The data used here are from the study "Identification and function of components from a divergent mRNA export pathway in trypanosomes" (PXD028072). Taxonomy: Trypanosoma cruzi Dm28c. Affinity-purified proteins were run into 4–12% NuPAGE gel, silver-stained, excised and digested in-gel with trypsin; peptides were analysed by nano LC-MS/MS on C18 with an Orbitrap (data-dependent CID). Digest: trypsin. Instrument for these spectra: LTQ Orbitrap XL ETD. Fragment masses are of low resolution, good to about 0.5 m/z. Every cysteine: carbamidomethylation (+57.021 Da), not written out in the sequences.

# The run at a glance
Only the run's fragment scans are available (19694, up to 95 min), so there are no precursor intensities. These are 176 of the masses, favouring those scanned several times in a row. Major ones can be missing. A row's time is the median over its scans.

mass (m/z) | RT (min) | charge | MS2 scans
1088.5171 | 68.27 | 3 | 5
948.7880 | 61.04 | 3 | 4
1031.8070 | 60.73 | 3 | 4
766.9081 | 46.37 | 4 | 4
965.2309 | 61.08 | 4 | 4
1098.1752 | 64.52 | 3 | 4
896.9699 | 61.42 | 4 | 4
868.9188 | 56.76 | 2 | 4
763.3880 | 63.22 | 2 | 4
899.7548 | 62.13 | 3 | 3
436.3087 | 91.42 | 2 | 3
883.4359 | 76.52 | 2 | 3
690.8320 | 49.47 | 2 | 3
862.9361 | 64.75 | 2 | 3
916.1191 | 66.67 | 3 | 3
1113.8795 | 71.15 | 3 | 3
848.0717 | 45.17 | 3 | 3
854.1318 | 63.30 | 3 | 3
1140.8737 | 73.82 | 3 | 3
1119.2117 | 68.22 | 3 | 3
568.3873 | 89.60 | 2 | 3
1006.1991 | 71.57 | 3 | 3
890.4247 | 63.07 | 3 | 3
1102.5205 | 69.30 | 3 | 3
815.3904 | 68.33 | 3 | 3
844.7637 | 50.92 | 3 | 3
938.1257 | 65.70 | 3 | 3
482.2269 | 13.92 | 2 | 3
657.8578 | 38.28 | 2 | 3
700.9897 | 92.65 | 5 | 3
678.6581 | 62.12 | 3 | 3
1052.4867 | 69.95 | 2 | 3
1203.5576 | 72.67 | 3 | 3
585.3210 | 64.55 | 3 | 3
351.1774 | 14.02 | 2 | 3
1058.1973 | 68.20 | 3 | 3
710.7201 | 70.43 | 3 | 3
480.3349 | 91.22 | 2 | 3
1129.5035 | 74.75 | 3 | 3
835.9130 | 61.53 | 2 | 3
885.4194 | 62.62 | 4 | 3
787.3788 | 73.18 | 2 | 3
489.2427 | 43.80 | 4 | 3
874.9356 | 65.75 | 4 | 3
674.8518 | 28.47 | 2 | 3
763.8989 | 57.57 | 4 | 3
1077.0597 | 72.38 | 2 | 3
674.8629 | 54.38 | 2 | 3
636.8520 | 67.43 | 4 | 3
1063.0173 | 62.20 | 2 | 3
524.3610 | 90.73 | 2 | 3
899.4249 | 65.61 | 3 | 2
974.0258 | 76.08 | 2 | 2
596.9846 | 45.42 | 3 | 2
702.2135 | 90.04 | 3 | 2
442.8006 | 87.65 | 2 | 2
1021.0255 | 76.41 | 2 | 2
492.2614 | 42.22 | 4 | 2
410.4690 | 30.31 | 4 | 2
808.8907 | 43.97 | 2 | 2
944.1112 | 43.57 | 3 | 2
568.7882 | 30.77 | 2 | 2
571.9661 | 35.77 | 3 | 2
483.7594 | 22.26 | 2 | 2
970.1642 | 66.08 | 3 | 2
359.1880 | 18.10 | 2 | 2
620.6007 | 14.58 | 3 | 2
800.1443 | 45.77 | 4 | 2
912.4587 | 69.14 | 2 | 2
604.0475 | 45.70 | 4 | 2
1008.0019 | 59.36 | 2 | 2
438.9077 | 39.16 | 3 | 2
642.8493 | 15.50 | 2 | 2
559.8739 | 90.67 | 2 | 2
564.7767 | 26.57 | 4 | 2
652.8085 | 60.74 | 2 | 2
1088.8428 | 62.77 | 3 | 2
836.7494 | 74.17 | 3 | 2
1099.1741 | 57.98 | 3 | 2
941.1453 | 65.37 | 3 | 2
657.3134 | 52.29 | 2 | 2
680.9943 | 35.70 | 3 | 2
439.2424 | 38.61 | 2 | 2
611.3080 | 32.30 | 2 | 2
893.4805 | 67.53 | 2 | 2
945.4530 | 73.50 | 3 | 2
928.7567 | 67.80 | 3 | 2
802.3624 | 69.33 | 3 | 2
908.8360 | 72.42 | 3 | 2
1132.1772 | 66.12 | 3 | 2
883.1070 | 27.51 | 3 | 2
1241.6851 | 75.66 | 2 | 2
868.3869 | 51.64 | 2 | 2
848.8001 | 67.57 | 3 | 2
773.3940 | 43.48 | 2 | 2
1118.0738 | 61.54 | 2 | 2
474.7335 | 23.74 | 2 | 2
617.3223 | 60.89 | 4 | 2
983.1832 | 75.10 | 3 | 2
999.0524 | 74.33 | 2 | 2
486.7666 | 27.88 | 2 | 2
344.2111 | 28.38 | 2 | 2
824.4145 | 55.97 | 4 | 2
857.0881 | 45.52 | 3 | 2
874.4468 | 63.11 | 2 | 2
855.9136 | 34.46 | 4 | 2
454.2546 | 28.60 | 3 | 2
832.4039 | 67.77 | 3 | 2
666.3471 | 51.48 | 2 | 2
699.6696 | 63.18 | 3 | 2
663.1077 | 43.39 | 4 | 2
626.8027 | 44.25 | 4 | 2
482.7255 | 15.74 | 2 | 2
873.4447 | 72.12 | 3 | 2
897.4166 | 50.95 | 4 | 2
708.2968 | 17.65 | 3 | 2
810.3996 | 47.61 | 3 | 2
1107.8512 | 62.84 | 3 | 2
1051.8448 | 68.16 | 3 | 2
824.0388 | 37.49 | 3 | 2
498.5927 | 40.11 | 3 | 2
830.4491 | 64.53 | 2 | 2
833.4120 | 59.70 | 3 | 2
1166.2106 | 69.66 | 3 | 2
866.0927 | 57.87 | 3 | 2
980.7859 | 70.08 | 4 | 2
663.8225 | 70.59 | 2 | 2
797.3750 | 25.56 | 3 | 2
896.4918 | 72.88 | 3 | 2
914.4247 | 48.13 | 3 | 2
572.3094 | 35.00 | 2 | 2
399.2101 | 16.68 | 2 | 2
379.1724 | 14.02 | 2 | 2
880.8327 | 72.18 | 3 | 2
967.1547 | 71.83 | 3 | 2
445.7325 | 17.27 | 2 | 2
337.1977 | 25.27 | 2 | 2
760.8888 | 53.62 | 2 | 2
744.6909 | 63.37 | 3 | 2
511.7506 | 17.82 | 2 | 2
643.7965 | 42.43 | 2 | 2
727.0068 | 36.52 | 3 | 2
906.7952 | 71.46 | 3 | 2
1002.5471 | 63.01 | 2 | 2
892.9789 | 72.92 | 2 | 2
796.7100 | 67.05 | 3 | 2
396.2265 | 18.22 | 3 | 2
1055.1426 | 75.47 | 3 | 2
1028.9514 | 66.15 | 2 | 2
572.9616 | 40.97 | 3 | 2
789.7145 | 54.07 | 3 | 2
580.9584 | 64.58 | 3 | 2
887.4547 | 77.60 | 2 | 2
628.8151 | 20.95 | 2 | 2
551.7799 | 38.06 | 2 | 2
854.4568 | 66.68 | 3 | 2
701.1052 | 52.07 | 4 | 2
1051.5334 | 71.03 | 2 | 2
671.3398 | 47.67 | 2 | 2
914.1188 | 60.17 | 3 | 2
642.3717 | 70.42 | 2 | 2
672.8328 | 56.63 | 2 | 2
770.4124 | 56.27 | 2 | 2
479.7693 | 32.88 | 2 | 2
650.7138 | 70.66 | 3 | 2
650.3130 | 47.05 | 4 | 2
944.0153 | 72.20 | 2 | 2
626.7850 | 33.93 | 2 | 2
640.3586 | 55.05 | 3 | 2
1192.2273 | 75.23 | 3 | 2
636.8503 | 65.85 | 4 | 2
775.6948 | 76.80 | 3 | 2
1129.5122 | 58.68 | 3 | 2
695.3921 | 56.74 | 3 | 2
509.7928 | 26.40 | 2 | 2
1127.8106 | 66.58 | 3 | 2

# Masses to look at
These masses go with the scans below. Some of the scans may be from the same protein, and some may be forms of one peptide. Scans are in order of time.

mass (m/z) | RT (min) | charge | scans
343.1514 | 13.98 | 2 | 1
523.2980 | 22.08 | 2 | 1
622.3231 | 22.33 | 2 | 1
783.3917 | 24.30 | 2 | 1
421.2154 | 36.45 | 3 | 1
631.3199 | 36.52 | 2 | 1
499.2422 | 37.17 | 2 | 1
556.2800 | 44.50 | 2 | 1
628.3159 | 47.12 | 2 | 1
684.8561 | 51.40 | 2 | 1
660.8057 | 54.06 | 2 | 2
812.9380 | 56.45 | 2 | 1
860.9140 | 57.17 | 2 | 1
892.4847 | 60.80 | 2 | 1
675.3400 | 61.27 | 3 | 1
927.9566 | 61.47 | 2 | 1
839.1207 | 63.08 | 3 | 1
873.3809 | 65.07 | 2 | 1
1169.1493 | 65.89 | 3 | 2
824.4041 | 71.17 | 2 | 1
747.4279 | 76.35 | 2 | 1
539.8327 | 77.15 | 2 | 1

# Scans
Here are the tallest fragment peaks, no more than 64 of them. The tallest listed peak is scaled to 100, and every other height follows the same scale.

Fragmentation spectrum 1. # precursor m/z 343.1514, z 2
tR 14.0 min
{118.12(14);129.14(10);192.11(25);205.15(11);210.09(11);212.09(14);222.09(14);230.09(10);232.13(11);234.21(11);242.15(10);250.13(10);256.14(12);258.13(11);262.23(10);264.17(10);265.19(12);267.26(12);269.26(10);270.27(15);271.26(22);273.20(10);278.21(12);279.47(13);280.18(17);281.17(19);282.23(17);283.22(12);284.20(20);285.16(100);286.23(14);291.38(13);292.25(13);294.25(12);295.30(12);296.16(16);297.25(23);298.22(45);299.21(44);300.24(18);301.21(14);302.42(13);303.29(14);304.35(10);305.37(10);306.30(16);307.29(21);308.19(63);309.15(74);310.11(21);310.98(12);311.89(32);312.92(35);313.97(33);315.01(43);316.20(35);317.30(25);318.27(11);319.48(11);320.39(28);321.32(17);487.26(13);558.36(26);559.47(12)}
Call: no peptide assigned

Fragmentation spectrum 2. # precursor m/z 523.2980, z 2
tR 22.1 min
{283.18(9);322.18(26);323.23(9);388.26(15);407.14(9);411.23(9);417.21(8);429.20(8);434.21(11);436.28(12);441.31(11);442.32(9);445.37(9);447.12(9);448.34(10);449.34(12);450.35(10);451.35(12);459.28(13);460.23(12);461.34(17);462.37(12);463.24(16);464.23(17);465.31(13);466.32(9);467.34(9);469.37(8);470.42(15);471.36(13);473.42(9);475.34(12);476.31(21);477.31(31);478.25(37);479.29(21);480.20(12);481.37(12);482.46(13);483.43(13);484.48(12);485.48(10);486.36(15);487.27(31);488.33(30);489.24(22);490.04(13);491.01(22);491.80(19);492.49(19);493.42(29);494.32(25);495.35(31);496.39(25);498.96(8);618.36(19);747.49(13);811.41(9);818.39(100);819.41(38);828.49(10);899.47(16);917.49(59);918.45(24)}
Call: KVAETEVAAK
ID confidence: near certain, 99%
Source protein: serine C-palmitoyltransferase (TCDM_02494, V5BLV3)
Peak identities: y4 388.26, b4-NH3 411.23, y9++ 459.28, y6 618.36, y7 747.49, b8-NH3 811.41, y8 818.39, y8 13C 819.41, b8 828.49, b9 899.47, y9 917.49, y9 13C 918.45

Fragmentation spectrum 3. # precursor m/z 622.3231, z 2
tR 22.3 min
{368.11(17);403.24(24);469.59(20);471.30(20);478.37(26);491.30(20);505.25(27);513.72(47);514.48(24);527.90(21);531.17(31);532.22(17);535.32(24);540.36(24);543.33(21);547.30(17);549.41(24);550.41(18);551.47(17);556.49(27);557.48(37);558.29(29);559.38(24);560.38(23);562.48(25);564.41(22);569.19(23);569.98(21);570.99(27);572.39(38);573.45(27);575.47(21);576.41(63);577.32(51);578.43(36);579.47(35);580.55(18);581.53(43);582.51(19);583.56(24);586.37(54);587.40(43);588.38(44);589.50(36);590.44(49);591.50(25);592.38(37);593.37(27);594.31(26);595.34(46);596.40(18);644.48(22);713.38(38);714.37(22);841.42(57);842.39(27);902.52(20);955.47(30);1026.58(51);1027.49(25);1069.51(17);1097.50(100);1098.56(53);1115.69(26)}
Call: ANREEIQNAAK
ID confidence: near certain, 99%
Source protein: serine C-palmitoyltransferase (TCDM_02494, V5BLV3)
Peak identities: y4 403.24, b4 471.30, b9++ 513.72, y5 531.17, y6 644.48, b6 713.38, b6 13C 714.37, b7 841.42, b7 13C 842.39, y8 902.52, b8 955.47, b9 1026.58, b9 13C 1027.49, a10 1069.51, b10 1097.50, b10 13C 1098.56

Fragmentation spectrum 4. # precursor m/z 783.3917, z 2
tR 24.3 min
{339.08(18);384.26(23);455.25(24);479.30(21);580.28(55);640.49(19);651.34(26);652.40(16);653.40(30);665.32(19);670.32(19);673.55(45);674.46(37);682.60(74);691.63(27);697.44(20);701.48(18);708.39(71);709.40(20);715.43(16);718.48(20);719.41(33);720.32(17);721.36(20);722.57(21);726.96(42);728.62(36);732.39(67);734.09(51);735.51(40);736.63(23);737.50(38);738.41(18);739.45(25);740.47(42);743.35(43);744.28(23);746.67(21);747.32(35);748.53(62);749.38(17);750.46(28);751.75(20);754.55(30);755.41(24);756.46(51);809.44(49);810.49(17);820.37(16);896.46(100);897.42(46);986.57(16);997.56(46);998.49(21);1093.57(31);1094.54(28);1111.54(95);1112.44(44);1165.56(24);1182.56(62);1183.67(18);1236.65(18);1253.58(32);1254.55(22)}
Call: LAQAANTSTGATSSGTK
ID confidence: near certain, 99%
Source protein: GST C-terminal domain-containing protein (TCDM_02520, V5B5W2)
Peak identities: b4 384.26, b5 455.25, y5 479.30, y6 580.28, y7 651.34, b7-NH3 653.40, b7 670.32, y15++ 691.63, y8 708.39, y8 13C 709.40, y16++ 726.96, b8-H2O 739.45, y9 809.44, y9 13C 810.49, y10 896.46, y10 13C 897.42, b11 986.57, y11 997.56, y11 13C 998.49, y12 1111.54, y12 13C 1112.44, y13-NH3 1165.56, y13 1182.56, y13 13C 1183.67, y14 1253.58, y14 13C 1254.55

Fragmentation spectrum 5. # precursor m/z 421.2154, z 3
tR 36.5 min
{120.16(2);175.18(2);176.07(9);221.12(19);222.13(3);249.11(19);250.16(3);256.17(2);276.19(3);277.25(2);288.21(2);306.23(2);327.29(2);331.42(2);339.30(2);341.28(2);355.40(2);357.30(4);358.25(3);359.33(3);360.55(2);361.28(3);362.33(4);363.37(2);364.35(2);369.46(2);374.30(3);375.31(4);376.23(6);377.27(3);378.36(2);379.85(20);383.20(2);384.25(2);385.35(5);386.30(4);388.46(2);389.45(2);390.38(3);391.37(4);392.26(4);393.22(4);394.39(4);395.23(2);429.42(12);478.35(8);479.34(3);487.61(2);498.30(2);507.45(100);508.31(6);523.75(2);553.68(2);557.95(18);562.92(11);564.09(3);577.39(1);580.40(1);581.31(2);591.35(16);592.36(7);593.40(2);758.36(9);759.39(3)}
Call: FTGVVPYHEGR
ID confidence: near certain, 99%
Source protein: pyridoxal kinase (TCDM_01468, V5BPL8)
Peak identities: a2 or y5+++ 221.12, b2 249.11, y3 361.28, y6++ 379.85, y7++ 429.42, y9++ 507.45, y10++ 557.95, y6 758.36, y6 13C 759.39

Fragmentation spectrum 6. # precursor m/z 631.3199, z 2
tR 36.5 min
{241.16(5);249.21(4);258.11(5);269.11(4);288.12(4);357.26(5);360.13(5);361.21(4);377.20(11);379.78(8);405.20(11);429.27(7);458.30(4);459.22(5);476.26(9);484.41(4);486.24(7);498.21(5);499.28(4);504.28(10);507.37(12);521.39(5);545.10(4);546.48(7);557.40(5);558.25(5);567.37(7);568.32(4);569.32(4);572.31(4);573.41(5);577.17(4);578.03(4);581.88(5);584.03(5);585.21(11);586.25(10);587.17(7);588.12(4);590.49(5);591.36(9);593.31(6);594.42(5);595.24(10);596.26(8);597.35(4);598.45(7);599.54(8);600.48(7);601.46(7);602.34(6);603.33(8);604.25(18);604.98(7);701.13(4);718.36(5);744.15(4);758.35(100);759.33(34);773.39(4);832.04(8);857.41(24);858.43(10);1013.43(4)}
The same neutral mass as scan 5, at another charge and at about the same time. The peaks in common include scan 5's b2, y3, y6, y6++ and y9++.
Call: FTGVVPYHEGR
ID confidence: near certain, 99%
Source protein: pyridoxal kinase (TCDM_01468, V5BPL8)
Peak identities: b2 249.21, b3-H2O 288.12, y3 361.21, a4 377.20, y6++ 379.78, b4 405.20, a5 476.26, b5-H2O 486.24, y4 498.21, b5 504.28, y9++ 507.37, b6 601.46, y6 758.35, y6 13C 759.33, y7 857.41, y7 13C 858.43

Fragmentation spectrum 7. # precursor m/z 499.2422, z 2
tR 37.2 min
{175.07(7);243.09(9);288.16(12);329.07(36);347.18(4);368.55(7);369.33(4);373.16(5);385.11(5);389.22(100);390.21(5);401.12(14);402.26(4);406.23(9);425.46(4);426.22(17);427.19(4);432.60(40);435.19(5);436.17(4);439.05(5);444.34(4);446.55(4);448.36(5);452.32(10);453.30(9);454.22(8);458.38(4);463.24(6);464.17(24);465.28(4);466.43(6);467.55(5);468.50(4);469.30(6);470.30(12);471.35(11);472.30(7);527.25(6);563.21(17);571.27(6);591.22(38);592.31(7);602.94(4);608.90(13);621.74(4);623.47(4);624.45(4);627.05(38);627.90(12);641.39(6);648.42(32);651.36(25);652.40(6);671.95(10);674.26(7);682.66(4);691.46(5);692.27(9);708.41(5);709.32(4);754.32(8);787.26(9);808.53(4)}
Call: EGCYVTIR
ID confidence: very likely, 90%
Source protein: serine C-palmitoyltransferase (TCDM_02494, V5BLV3)
Peak identities: y1 175.07, y2 288.16, b3-H2O 329.07, b3 347.18, y3 389.22, y3 13C 390.21, y6++ 406.23, y4-H2O 470.30, b5-H2O 591.22, b5-H2O 13C 592.31, y5 651.36, y5 13C 652.40, b6-H2O 692.27

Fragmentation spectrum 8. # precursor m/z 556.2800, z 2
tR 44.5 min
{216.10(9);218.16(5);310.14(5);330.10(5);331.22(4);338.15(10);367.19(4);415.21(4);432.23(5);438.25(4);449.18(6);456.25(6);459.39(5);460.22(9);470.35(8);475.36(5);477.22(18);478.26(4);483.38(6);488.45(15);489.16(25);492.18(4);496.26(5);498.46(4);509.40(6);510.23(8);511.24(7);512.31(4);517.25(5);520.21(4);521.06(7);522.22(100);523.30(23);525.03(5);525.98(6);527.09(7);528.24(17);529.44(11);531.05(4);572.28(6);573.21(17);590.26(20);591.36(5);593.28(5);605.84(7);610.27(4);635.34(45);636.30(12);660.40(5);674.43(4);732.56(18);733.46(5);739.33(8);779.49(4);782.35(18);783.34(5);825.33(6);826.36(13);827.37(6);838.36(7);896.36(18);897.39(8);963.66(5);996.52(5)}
Call: TNNFLPSYR
ID confidence: near certain, 99%
Source protein: pyridoxal kinase (TCDM_01468, V5BPL8)
Peak identities: b2 216.10, b3 330.10, y2 338.15, b4-NH3 460.22, b4 477.22, b4 13C 478.26, y4 522.22, y4 13C 523.30, b5-H2O 572.28, b5-NH3 573.21, b5 590.26, b5 13C 591.36, y5 635.34, y5 13C 636.30, y6 782.35, y6 13C 783.34, y7 896.36, y7 13C 897.39

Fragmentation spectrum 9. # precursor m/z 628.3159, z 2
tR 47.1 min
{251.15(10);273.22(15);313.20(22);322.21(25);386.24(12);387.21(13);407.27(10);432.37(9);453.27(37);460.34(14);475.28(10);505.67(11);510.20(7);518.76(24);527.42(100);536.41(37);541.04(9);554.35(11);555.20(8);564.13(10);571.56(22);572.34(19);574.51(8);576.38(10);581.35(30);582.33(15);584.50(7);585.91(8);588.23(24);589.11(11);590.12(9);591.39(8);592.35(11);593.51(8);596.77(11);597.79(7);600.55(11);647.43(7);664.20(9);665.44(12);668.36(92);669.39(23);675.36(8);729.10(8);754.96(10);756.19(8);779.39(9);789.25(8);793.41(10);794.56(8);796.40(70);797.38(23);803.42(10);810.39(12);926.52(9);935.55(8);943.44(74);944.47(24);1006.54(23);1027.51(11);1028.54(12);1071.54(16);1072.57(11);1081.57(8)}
Call: IAQFQSQMFR
ID confidence: near certain, 99%
Source protein: serine C-palmitoyltransferase (TCDM_02494, V5BLV3)
Peak identities: b3 313.20, y2 322.21, a4 432.37, y3 453.27, b4 460.34, y8-H2O++ 527.42, y8++ 536.41, y4 581.35, y4 13C 582.33, a6 647.43, y5 668.36, y5 13C 669.39, b6 675.36, y6-NH3 779.39, y6 796.40, y6 13C 797.38, b7 803.42, y7 943.44, y7 13C 944.47, y8 1071.54, y8 13C 1072.57, b9 1081.57

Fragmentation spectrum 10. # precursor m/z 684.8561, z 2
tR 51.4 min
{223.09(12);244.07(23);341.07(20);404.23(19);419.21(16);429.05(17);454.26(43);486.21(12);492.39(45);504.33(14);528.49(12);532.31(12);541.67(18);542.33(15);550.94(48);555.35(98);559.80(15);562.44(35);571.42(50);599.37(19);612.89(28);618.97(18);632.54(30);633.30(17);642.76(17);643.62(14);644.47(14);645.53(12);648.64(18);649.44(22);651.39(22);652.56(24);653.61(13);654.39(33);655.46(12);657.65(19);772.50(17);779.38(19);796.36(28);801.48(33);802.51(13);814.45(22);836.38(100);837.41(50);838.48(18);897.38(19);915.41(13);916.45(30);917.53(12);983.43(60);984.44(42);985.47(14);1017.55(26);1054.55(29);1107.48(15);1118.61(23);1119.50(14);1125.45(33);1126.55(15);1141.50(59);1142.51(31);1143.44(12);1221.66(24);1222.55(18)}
Call: none found

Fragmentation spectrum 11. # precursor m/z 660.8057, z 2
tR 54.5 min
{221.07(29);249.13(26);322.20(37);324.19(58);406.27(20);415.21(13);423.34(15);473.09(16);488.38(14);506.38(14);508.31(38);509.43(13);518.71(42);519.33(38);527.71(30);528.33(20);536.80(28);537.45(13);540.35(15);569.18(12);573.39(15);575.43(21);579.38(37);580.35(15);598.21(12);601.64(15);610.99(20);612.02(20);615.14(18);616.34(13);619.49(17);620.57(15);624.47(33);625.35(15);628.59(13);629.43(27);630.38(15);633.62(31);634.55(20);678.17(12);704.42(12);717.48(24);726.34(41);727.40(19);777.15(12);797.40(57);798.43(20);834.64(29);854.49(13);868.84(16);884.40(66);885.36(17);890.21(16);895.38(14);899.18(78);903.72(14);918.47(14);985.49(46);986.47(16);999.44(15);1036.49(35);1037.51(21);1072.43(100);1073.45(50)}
Call: not identified

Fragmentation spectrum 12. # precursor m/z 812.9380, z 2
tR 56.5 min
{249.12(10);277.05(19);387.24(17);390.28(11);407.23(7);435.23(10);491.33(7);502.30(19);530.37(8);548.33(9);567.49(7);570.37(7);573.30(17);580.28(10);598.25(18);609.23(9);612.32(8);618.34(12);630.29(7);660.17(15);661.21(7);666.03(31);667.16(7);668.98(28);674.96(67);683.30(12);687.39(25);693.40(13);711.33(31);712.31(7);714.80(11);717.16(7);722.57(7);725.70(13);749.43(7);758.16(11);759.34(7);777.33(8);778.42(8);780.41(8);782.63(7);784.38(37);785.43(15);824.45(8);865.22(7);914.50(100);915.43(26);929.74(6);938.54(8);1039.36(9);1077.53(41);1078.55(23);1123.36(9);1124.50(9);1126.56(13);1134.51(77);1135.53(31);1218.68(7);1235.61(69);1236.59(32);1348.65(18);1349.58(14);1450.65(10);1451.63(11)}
Call: YIITGYINNADIVR
ID confidence: near certain, 99%
Source protein: pyridoxal kinase (TCDM_01468, V5BPL8)
Peak identities: a2 249.12, b2 277.05, y3 387.24, b3 390.28, b4 491.33, y4 502.30, b5 548.33, y5 573.30, y11++ 618.34, y12-H2O++ 666.03, y12++ 674.96, a6 683.30, y6 687.39, b6-H2O 693.40, b6 711.33, b6 13C 712.31, y13-H2O++ 722.57, y7-NH3 784.38, y7-NH3 13C 785.43, b7 824.45, y8 914.50, y8 13C 915.43, b8 938.54, y9 1077.53, y9 13C 1078.55, y10 1134.51, y10 13C 1135.53, y11-NH3 1218.68, y11 1235.61, y11 13C 1236.59, y12 1348.65, y12 13C 1349.58, b13 1450.65, b13 13C 1451.63

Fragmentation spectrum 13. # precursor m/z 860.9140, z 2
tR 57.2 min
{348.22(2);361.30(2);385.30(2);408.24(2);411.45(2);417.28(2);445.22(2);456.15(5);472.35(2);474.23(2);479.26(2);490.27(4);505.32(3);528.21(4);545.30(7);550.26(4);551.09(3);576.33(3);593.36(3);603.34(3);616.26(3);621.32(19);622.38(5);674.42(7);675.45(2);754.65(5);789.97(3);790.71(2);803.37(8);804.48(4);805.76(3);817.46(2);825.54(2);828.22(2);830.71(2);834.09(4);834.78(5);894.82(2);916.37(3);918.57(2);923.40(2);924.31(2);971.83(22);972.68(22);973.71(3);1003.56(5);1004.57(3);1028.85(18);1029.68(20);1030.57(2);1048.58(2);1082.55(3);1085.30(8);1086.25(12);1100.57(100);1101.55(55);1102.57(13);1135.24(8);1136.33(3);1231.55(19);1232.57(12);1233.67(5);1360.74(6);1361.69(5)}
Call: AAAFEMPSLEEQELR
ID confidence: near certain, 99%
Source protein: serine C-palmitoyltransferase (TCDM_02494, V5BLV3)
Peak identities: b4 361.30, y3 417.28, b5-H2O 472.35, b5 490.27, y4-NH3 528.21, y4 545.30, a6 593.36, b6-H2O 603.34, b6 621.32, b6 13C 622.38, y5 674.42, y5 13C 675.45, y13++ 789.97, y6 803.37, y6 13C 804.48, y14++ 825.54, b9 918.57, y8 1003.56, y8 13C 1004.57, y9-H2O 1082.55, y9 1100.57, y9 13C 1101.55, y10 1231.55, y10 13C 1232.57, y11 1360.74, y11 13C 1361.69

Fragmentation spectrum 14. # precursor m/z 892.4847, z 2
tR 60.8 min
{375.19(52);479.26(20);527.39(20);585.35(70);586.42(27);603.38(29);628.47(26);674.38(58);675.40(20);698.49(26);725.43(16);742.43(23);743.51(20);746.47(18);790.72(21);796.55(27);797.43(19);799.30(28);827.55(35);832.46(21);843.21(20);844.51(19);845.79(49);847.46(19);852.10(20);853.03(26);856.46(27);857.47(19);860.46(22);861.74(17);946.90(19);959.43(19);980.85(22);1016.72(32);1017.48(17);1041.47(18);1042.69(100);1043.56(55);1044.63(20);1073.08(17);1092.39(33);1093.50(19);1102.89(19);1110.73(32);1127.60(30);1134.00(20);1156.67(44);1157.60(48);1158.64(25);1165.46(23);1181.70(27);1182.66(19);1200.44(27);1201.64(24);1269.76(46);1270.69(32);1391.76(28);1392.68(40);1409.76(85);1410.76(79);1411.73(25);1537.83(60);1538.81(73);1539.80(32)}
Call: SVQSLLNPATVAEVKPM
ID confidence: near certain, 99%
Source protein: pyridoxal kinase (TCDM_01468, V5BPL8)
Peak identities: y3 375.19, y5 603.38, b6 628.47, y6 674.38, y6 13C 675.40, b7-NH3 725.43, b7 742.43, y8-H2O 856.46, y10 1042.69, y10 13C 1043.56, b11 1110.73, y11 1156.67, b12 1181.70, b12 13C 1182.66, y12 1269.76, y12 13C 1270.69, b14-H2O 1391.76, b14 1409.76, b14 13C 1410.76, b15 1537.83

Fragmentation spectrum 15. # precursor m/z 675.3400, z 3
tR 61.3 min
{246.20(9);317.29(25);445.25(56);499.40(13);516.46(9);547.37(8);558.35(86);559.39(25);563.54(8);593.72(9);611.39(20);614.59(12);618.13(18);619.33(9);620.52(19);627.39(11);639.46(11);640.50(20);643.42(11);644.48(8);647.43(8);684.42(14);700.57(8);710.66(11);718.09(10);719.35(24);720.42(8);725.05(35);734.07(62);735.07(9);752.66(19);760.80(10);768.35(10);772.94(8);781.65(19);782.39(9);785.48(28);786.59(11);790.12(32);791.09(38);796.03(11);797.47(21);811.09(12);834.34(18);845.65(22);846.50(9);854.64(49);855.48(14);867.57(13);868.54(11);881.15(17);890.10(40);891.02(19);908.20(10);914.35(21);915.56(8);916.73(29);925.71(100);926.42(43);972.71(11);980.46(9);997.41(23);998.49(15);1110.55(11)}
Call: EHSQSVEAELEQVIQAAR
ID confidence: near certain, 99%
Source protein: serine C-palmitoyltransferase (TCDM_02494, V5BLV3)
Peak identities: y2 246.20, y3 317.29, y4 445.25, b9++ 499.40, y5 558.35, y5 13C 559.39, b11-H2O++ 611.39, y11++ 614.59, b11++ 620.52, b12++ 684.42, b13-H2O++ 725.05, b13++ 734.07, y7 785.48, y7 13C 786.59, b14++ 790.12, b7 797.47, b15++ 854.64, b16++ 890.10, b17++ 925.71, b9 997.41, b9 13C 998.49, b10 1110.55

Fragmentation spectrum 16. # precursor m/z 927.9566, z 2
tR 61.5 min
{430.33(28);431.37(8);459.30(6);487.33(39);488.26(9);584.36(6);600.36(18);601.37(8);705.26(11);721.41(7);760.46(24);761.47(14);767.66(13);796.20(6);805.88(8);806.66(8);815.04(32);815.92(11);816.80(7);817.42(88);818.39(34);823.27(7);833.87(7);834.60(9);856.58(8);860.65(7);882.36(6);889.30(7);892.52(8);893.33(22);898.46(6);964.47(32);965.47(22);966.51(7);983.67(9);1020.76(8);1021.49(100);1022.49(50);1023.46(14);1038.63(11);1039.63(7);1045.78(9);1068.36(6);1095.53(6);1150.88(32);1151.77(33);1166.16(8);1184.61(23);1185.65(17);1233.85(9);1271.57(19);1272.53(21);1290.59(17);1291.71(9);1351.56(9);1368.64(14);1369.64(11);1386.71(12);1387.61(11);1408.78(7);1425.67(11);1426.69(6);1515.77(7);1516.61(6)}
Call: LILEDSYGFGCLGPTGR
ID confidence: near certain, 99%
Source protein: serine C-palmitoyltransferase (TCDM_02494, V5BLV3)
Peak identities: y4 430.33, y4 13C 431.37, y5 487.33, y5 13C 488.26, b5 584.36, y6 600.36, y6 13C 601.37, y7 760.46, y7 13C 761.47, y15-H2O++ 805.88, y15++ 815.04, y8 817.42, y8 13C 818.39, b7 834.60, y9 964.47, y9 13C 965.47, y10 1021.49, y10 13C 1022.49, b9 1038.63, b9 13C 1039.63, b10 1095.53, y11 1184.61, y11 13C 1185.65, y12 1271.57, b12 1368.64, y13 1386.71, y13 13C 1387.61, b13 1425.67, b13 13C 1426.69, y14 1515.77, y14 13C 1516.61

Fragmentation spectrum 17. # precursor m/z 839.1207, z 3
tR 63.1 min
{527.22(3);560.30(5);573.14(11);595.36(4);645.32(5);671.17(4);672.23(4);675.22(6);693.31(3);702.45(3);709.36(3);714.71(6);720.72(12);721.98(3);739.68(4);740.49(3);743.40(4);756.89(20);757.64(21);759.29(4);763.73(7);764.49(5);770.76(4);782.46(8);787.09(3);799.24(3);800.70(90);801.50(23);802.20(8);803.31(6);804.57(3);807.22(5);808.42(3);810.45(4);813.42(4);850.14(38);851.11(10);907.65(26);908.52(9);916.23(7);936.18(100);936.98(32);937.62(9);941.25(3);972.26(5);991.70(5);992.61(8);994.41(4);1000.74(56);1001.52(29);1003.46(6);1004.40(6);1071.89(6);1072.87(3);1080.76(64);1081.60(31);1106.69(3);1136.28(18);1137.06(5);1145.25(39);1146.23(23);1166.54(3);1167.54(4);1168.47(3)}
Call: LLECEGDVSPILVLRPTEAYLK
ID confidence: very likely, 90%
Source protein: serine C-palmitoyltransferase (TCDM_02494, V5BLV3)
Peak identities: b5 645.32, b6 702.45, y19+++ 720.72, y13++ 756.89, y14++ 800.70, y15++ 850.14, y16++ 907.65, y17++ 936.18, y18++ 1000.74, b9 1003.46, y19++ 1080.76, y20-H2O++ 1136.28, y20++ 1145.25

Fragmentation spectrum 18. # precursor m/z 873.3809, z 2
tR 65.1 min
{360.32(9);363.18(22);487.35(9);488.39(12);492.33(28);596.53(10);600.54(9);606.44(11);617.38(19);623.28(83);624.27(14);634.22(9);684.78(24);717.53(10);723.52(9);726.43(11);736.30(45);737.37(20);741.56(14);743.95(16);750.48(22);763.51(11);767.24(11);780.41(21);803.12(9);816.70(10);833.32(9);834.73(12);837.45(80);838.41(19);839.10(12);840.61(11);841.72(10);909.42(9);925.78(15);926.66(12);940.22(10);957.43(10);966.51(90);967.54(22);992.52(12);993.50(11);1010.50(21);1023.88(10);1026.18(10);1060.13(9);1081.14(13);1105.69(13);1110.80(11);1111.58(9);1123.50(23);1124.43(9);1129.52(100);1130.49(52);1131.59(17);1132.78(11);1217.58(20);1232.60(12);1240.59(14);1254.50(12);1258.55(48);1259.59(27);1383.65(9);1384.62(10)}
Call: MDLQEYETLMEGMR
ID confidence: near certain, 99%
Source protein: pyridoxal kinase (TCDM_01468, V5BPL8)
Peak identities: b3 360.32, y3 363.18, b4 488.39, y4 492.33, b5 617.38, y5 623.28, y5 13C 624.27, y6 736.30, y6 13C 737.37, y12++ 750.48, b6 780.41, y7 837.45, y7 13C 838.41, b7 909.42, y8 966.51, y8 13C 967.54, b8-H2O 992.52, b8 1010.50, b9 1123.50, b9 13C 1124.43, y9 1129.52, y9 13C 1130.49, y10-H2O 1240.59, b10 1254.50, y10 1258.55, y10 13C 1259.59, b11 1383.65, b11 13C 1384.62

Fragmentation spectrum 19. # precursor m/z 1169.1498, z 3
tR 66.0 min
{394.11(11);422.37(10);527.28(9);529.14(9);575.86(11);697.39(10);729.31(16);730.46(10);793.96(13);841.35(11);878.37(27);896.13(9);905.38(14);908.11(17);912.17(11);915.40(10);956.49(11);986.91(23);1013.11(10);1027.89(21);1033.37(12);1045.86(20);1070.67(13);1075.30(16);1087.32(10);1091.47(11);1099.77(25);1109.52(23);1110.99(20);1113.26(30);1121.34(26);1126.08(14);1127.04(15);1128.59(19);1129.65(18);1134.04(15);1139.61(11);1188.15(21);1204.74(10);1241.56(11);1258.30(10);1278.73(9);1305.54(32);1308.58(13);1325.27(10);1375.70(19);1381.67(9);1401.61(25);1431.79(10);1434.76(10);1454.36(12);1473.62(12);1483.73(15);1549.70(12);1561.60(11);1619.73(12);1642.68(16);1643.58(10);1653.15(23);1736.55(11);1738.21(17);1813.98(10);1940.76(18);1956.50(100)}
Call: no reliable match

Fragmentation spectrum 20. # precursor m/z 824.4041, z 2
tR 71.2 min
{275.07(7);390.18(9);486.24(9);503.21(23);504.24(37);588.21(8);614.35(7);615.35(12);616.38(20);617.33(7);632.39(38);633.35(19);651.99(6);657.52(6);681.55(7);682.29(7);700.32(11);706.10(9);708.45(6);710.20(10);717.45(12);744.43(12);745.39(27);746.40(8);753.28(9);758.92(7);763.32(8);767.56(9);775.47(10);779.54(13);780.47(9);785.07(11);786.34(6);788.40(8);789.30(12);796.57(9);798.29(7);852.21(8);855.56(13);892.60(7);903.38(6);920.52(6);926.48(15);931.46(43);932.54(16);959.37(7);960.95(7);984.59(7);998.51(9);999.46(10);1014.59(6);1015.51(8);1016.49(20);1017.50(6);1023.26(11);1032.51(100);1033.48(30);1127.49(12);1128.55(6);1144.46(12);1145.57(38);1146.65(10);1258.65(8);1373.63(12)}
Call: NCDLLTDALQSLER
ID confidence: near certain, 99%
Source protein: Syntaxin (TCDM_02955, V5BPW1)
Peak identities: b2 275.07, b3 390.18, b4-NH3 or y4-H2O 486.24, b4 503.21, y4 504.24, a5 588.21, y5-H2O 614.35, y5-NH3 615.35, b5 616.38, b5 13C 617.33, y5 632.39, y5 13C 633.35, b6-NH3 700.32, b6 717.45, y6 745.39, y6 13C 746.40, y13++ 767.56, y7-H2O 798.29, b8 903.38, y8 931.46, y8 13C 932.54, b9-H2O 998.51, b9-NH3 999.46, y9-H2O 1014.59, y9-NH3 1015.51, b9 1016.49, b9 13C 1017.50, y9 1032.51, y9 13C 1033.48, b10-NH3 1127.49, b10 1144.46, y10 1145.57, y10 13C 1146.65, y11 1258.65, y12 1373.63

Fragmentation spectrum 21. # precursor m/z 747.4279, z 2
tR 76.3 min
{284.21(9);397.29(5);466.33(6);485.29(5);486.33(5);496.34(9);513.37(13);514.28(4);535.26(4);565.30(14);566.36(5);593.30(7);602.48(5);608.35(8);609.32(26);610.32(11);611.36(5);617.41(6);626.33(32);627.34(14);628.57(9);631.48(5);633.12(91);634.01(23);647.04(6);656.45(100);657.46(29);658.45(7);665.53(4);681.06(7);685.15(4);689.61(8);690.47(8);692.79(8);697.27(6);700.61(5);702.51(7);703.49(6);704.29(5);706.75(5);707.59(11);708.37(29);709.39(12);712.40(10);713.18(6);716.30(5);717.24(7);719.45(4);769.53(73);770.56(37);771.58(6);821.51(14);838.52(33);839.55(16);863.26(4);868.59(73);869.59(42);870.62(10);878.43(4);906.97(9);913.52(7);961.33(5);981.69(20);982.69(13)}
Call: DNPWLVIPISALR
ID confidence: near certain, 99%
Source protein: Putative ADP-ribosylation factor-like protein (C3747_19g154, A0A2V2X8S3)
Peak identities: a4 485.29, b4-NH3 496.34, b4 513.37, b4 13C 514.28, b5-H2O 608.35, b5-NH3 609.32, b5-NH3 13C 610.32, b5 626.33, b5 13C 627.34, y11++ 633.12, y6 656.45, y6 13C 657.46, b6-NH3 708.37, b6-NH3 13C 709.39, y7 769.53, y7 13C 770.56, b7-NH3 821.51, b7 838.52, b7 13C 839.55, y8 868.59, y8 13C 869.59, y9 981.69, y9 13C 982.69

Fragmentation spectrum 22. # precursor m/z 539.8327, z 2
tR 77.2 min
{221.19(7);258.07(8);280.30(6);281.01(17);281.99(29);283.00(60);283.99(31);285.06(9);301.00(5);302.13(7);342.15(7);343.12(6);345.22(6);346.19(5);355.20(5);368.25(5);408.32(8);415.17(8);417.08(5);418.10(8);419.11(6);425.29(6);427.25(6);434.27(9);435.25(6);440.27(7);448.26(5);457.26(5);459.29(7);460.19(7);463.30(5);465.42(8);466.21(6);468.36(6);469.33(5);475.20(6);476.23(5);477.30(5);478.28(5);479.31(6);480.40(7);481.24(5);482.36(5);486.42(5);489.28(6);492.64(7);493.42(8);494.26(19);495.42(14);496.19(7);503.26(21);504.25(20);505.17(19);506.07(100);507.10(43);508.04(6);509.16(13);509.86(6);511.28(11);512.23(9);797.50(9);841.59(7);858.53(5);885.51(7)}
Call: no peptide assigned

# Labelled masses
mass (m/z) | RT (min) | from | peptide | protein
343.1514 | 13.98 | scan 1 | unknown | -
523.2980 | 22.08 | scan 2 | KVAETEVAAK | serine C-palmitoyltransferase (V5BLV3)
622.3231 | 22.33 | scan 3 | ANREEIQNAAK | serine C-palmitoyltransferase (V5BLV3)
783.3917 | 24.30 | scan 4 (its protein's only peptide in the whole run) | LAQAANTSTGATSSGTK | GST C-terminal domain-containing protein (V5B5W2) (rests on one peptide)
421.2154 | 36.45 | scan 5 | FTGVVPYHEGR | pyridoxal kinase (V5BPL8)
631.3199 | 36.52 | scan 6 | FTGVVPYHEGR | pyridoxal kinase (V5BPL8)
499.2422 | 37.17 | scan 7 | EGCYVTIR | serine C-palmitoyltransferase (V5BLV3)
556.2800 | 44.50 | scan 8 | TNNFLPSYR | pyridoxal kinase (V5BPL8)
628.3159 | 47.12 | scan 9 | IAQFQSQMFR | serine C-palmitoyltransferase (V5BLV3)
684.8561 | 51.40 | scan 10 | unknown | -
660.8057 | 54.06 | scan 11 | unknown | -
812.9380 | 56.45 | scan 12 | YIITGYINNADIVR | pyridoxal kinase (V5BPL8)
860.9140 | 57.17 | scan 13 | AAAFEMPSLEEQELR | serine C-palmitoyltransferase (V5BLV3)
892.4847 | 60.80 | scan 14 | SVQSLLNPATVAEVKPM | pyridoxal kinase (V5BPL8)
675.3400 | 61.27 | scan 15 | EHSQSVEAELEQVIQAAR | serine C-palmitoyltransferase (V5BLV3)
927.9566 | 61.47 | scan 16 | LILEDSYGFGCLGPTGR | serine C-palmitoyltransferase (V5BLV3)
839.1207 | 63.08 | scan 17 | LLECEGDVSPILVLRPTEAYLK | serine C-palmitoyltransferase (V5BLV3)
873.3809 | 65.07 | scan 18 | MDLQEYETLMEGMR | pyridoxal kinase (V5BPL8)
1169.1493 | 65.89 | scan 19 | unknown | -
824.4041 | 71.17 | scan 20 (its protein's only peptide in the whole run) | NCDLLTDALQSLER | Syntaxin (V5BPW1) (rests on one peptide)
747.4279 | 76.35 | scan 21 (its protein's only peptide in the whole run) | DNPWLVIPISALR | Putative ADP-ribosylation factor-like protein (A0A2V2X8S3) (rests on one peptide)
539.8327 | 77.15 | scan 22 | unknown | -

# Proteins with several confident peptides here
- Scans 2, 3, 7, 9, 13, 15, 16 and 17: 8 peptides of serine C-palmitoyltransferase (TCDM_02494, V5BLV3). These scans cover residues 49-73, 97-104, 237-246, 282-298, 400-439 and 470-480 of its 491 residues.
- Scans 5, 6, 8, 12, 14 and 18: 5 peptides of pyridoxal kinase (TCDM_01468, V5BPL8). These scans cover residues 57-93, 214-224 and 284-300 of its 300 residues.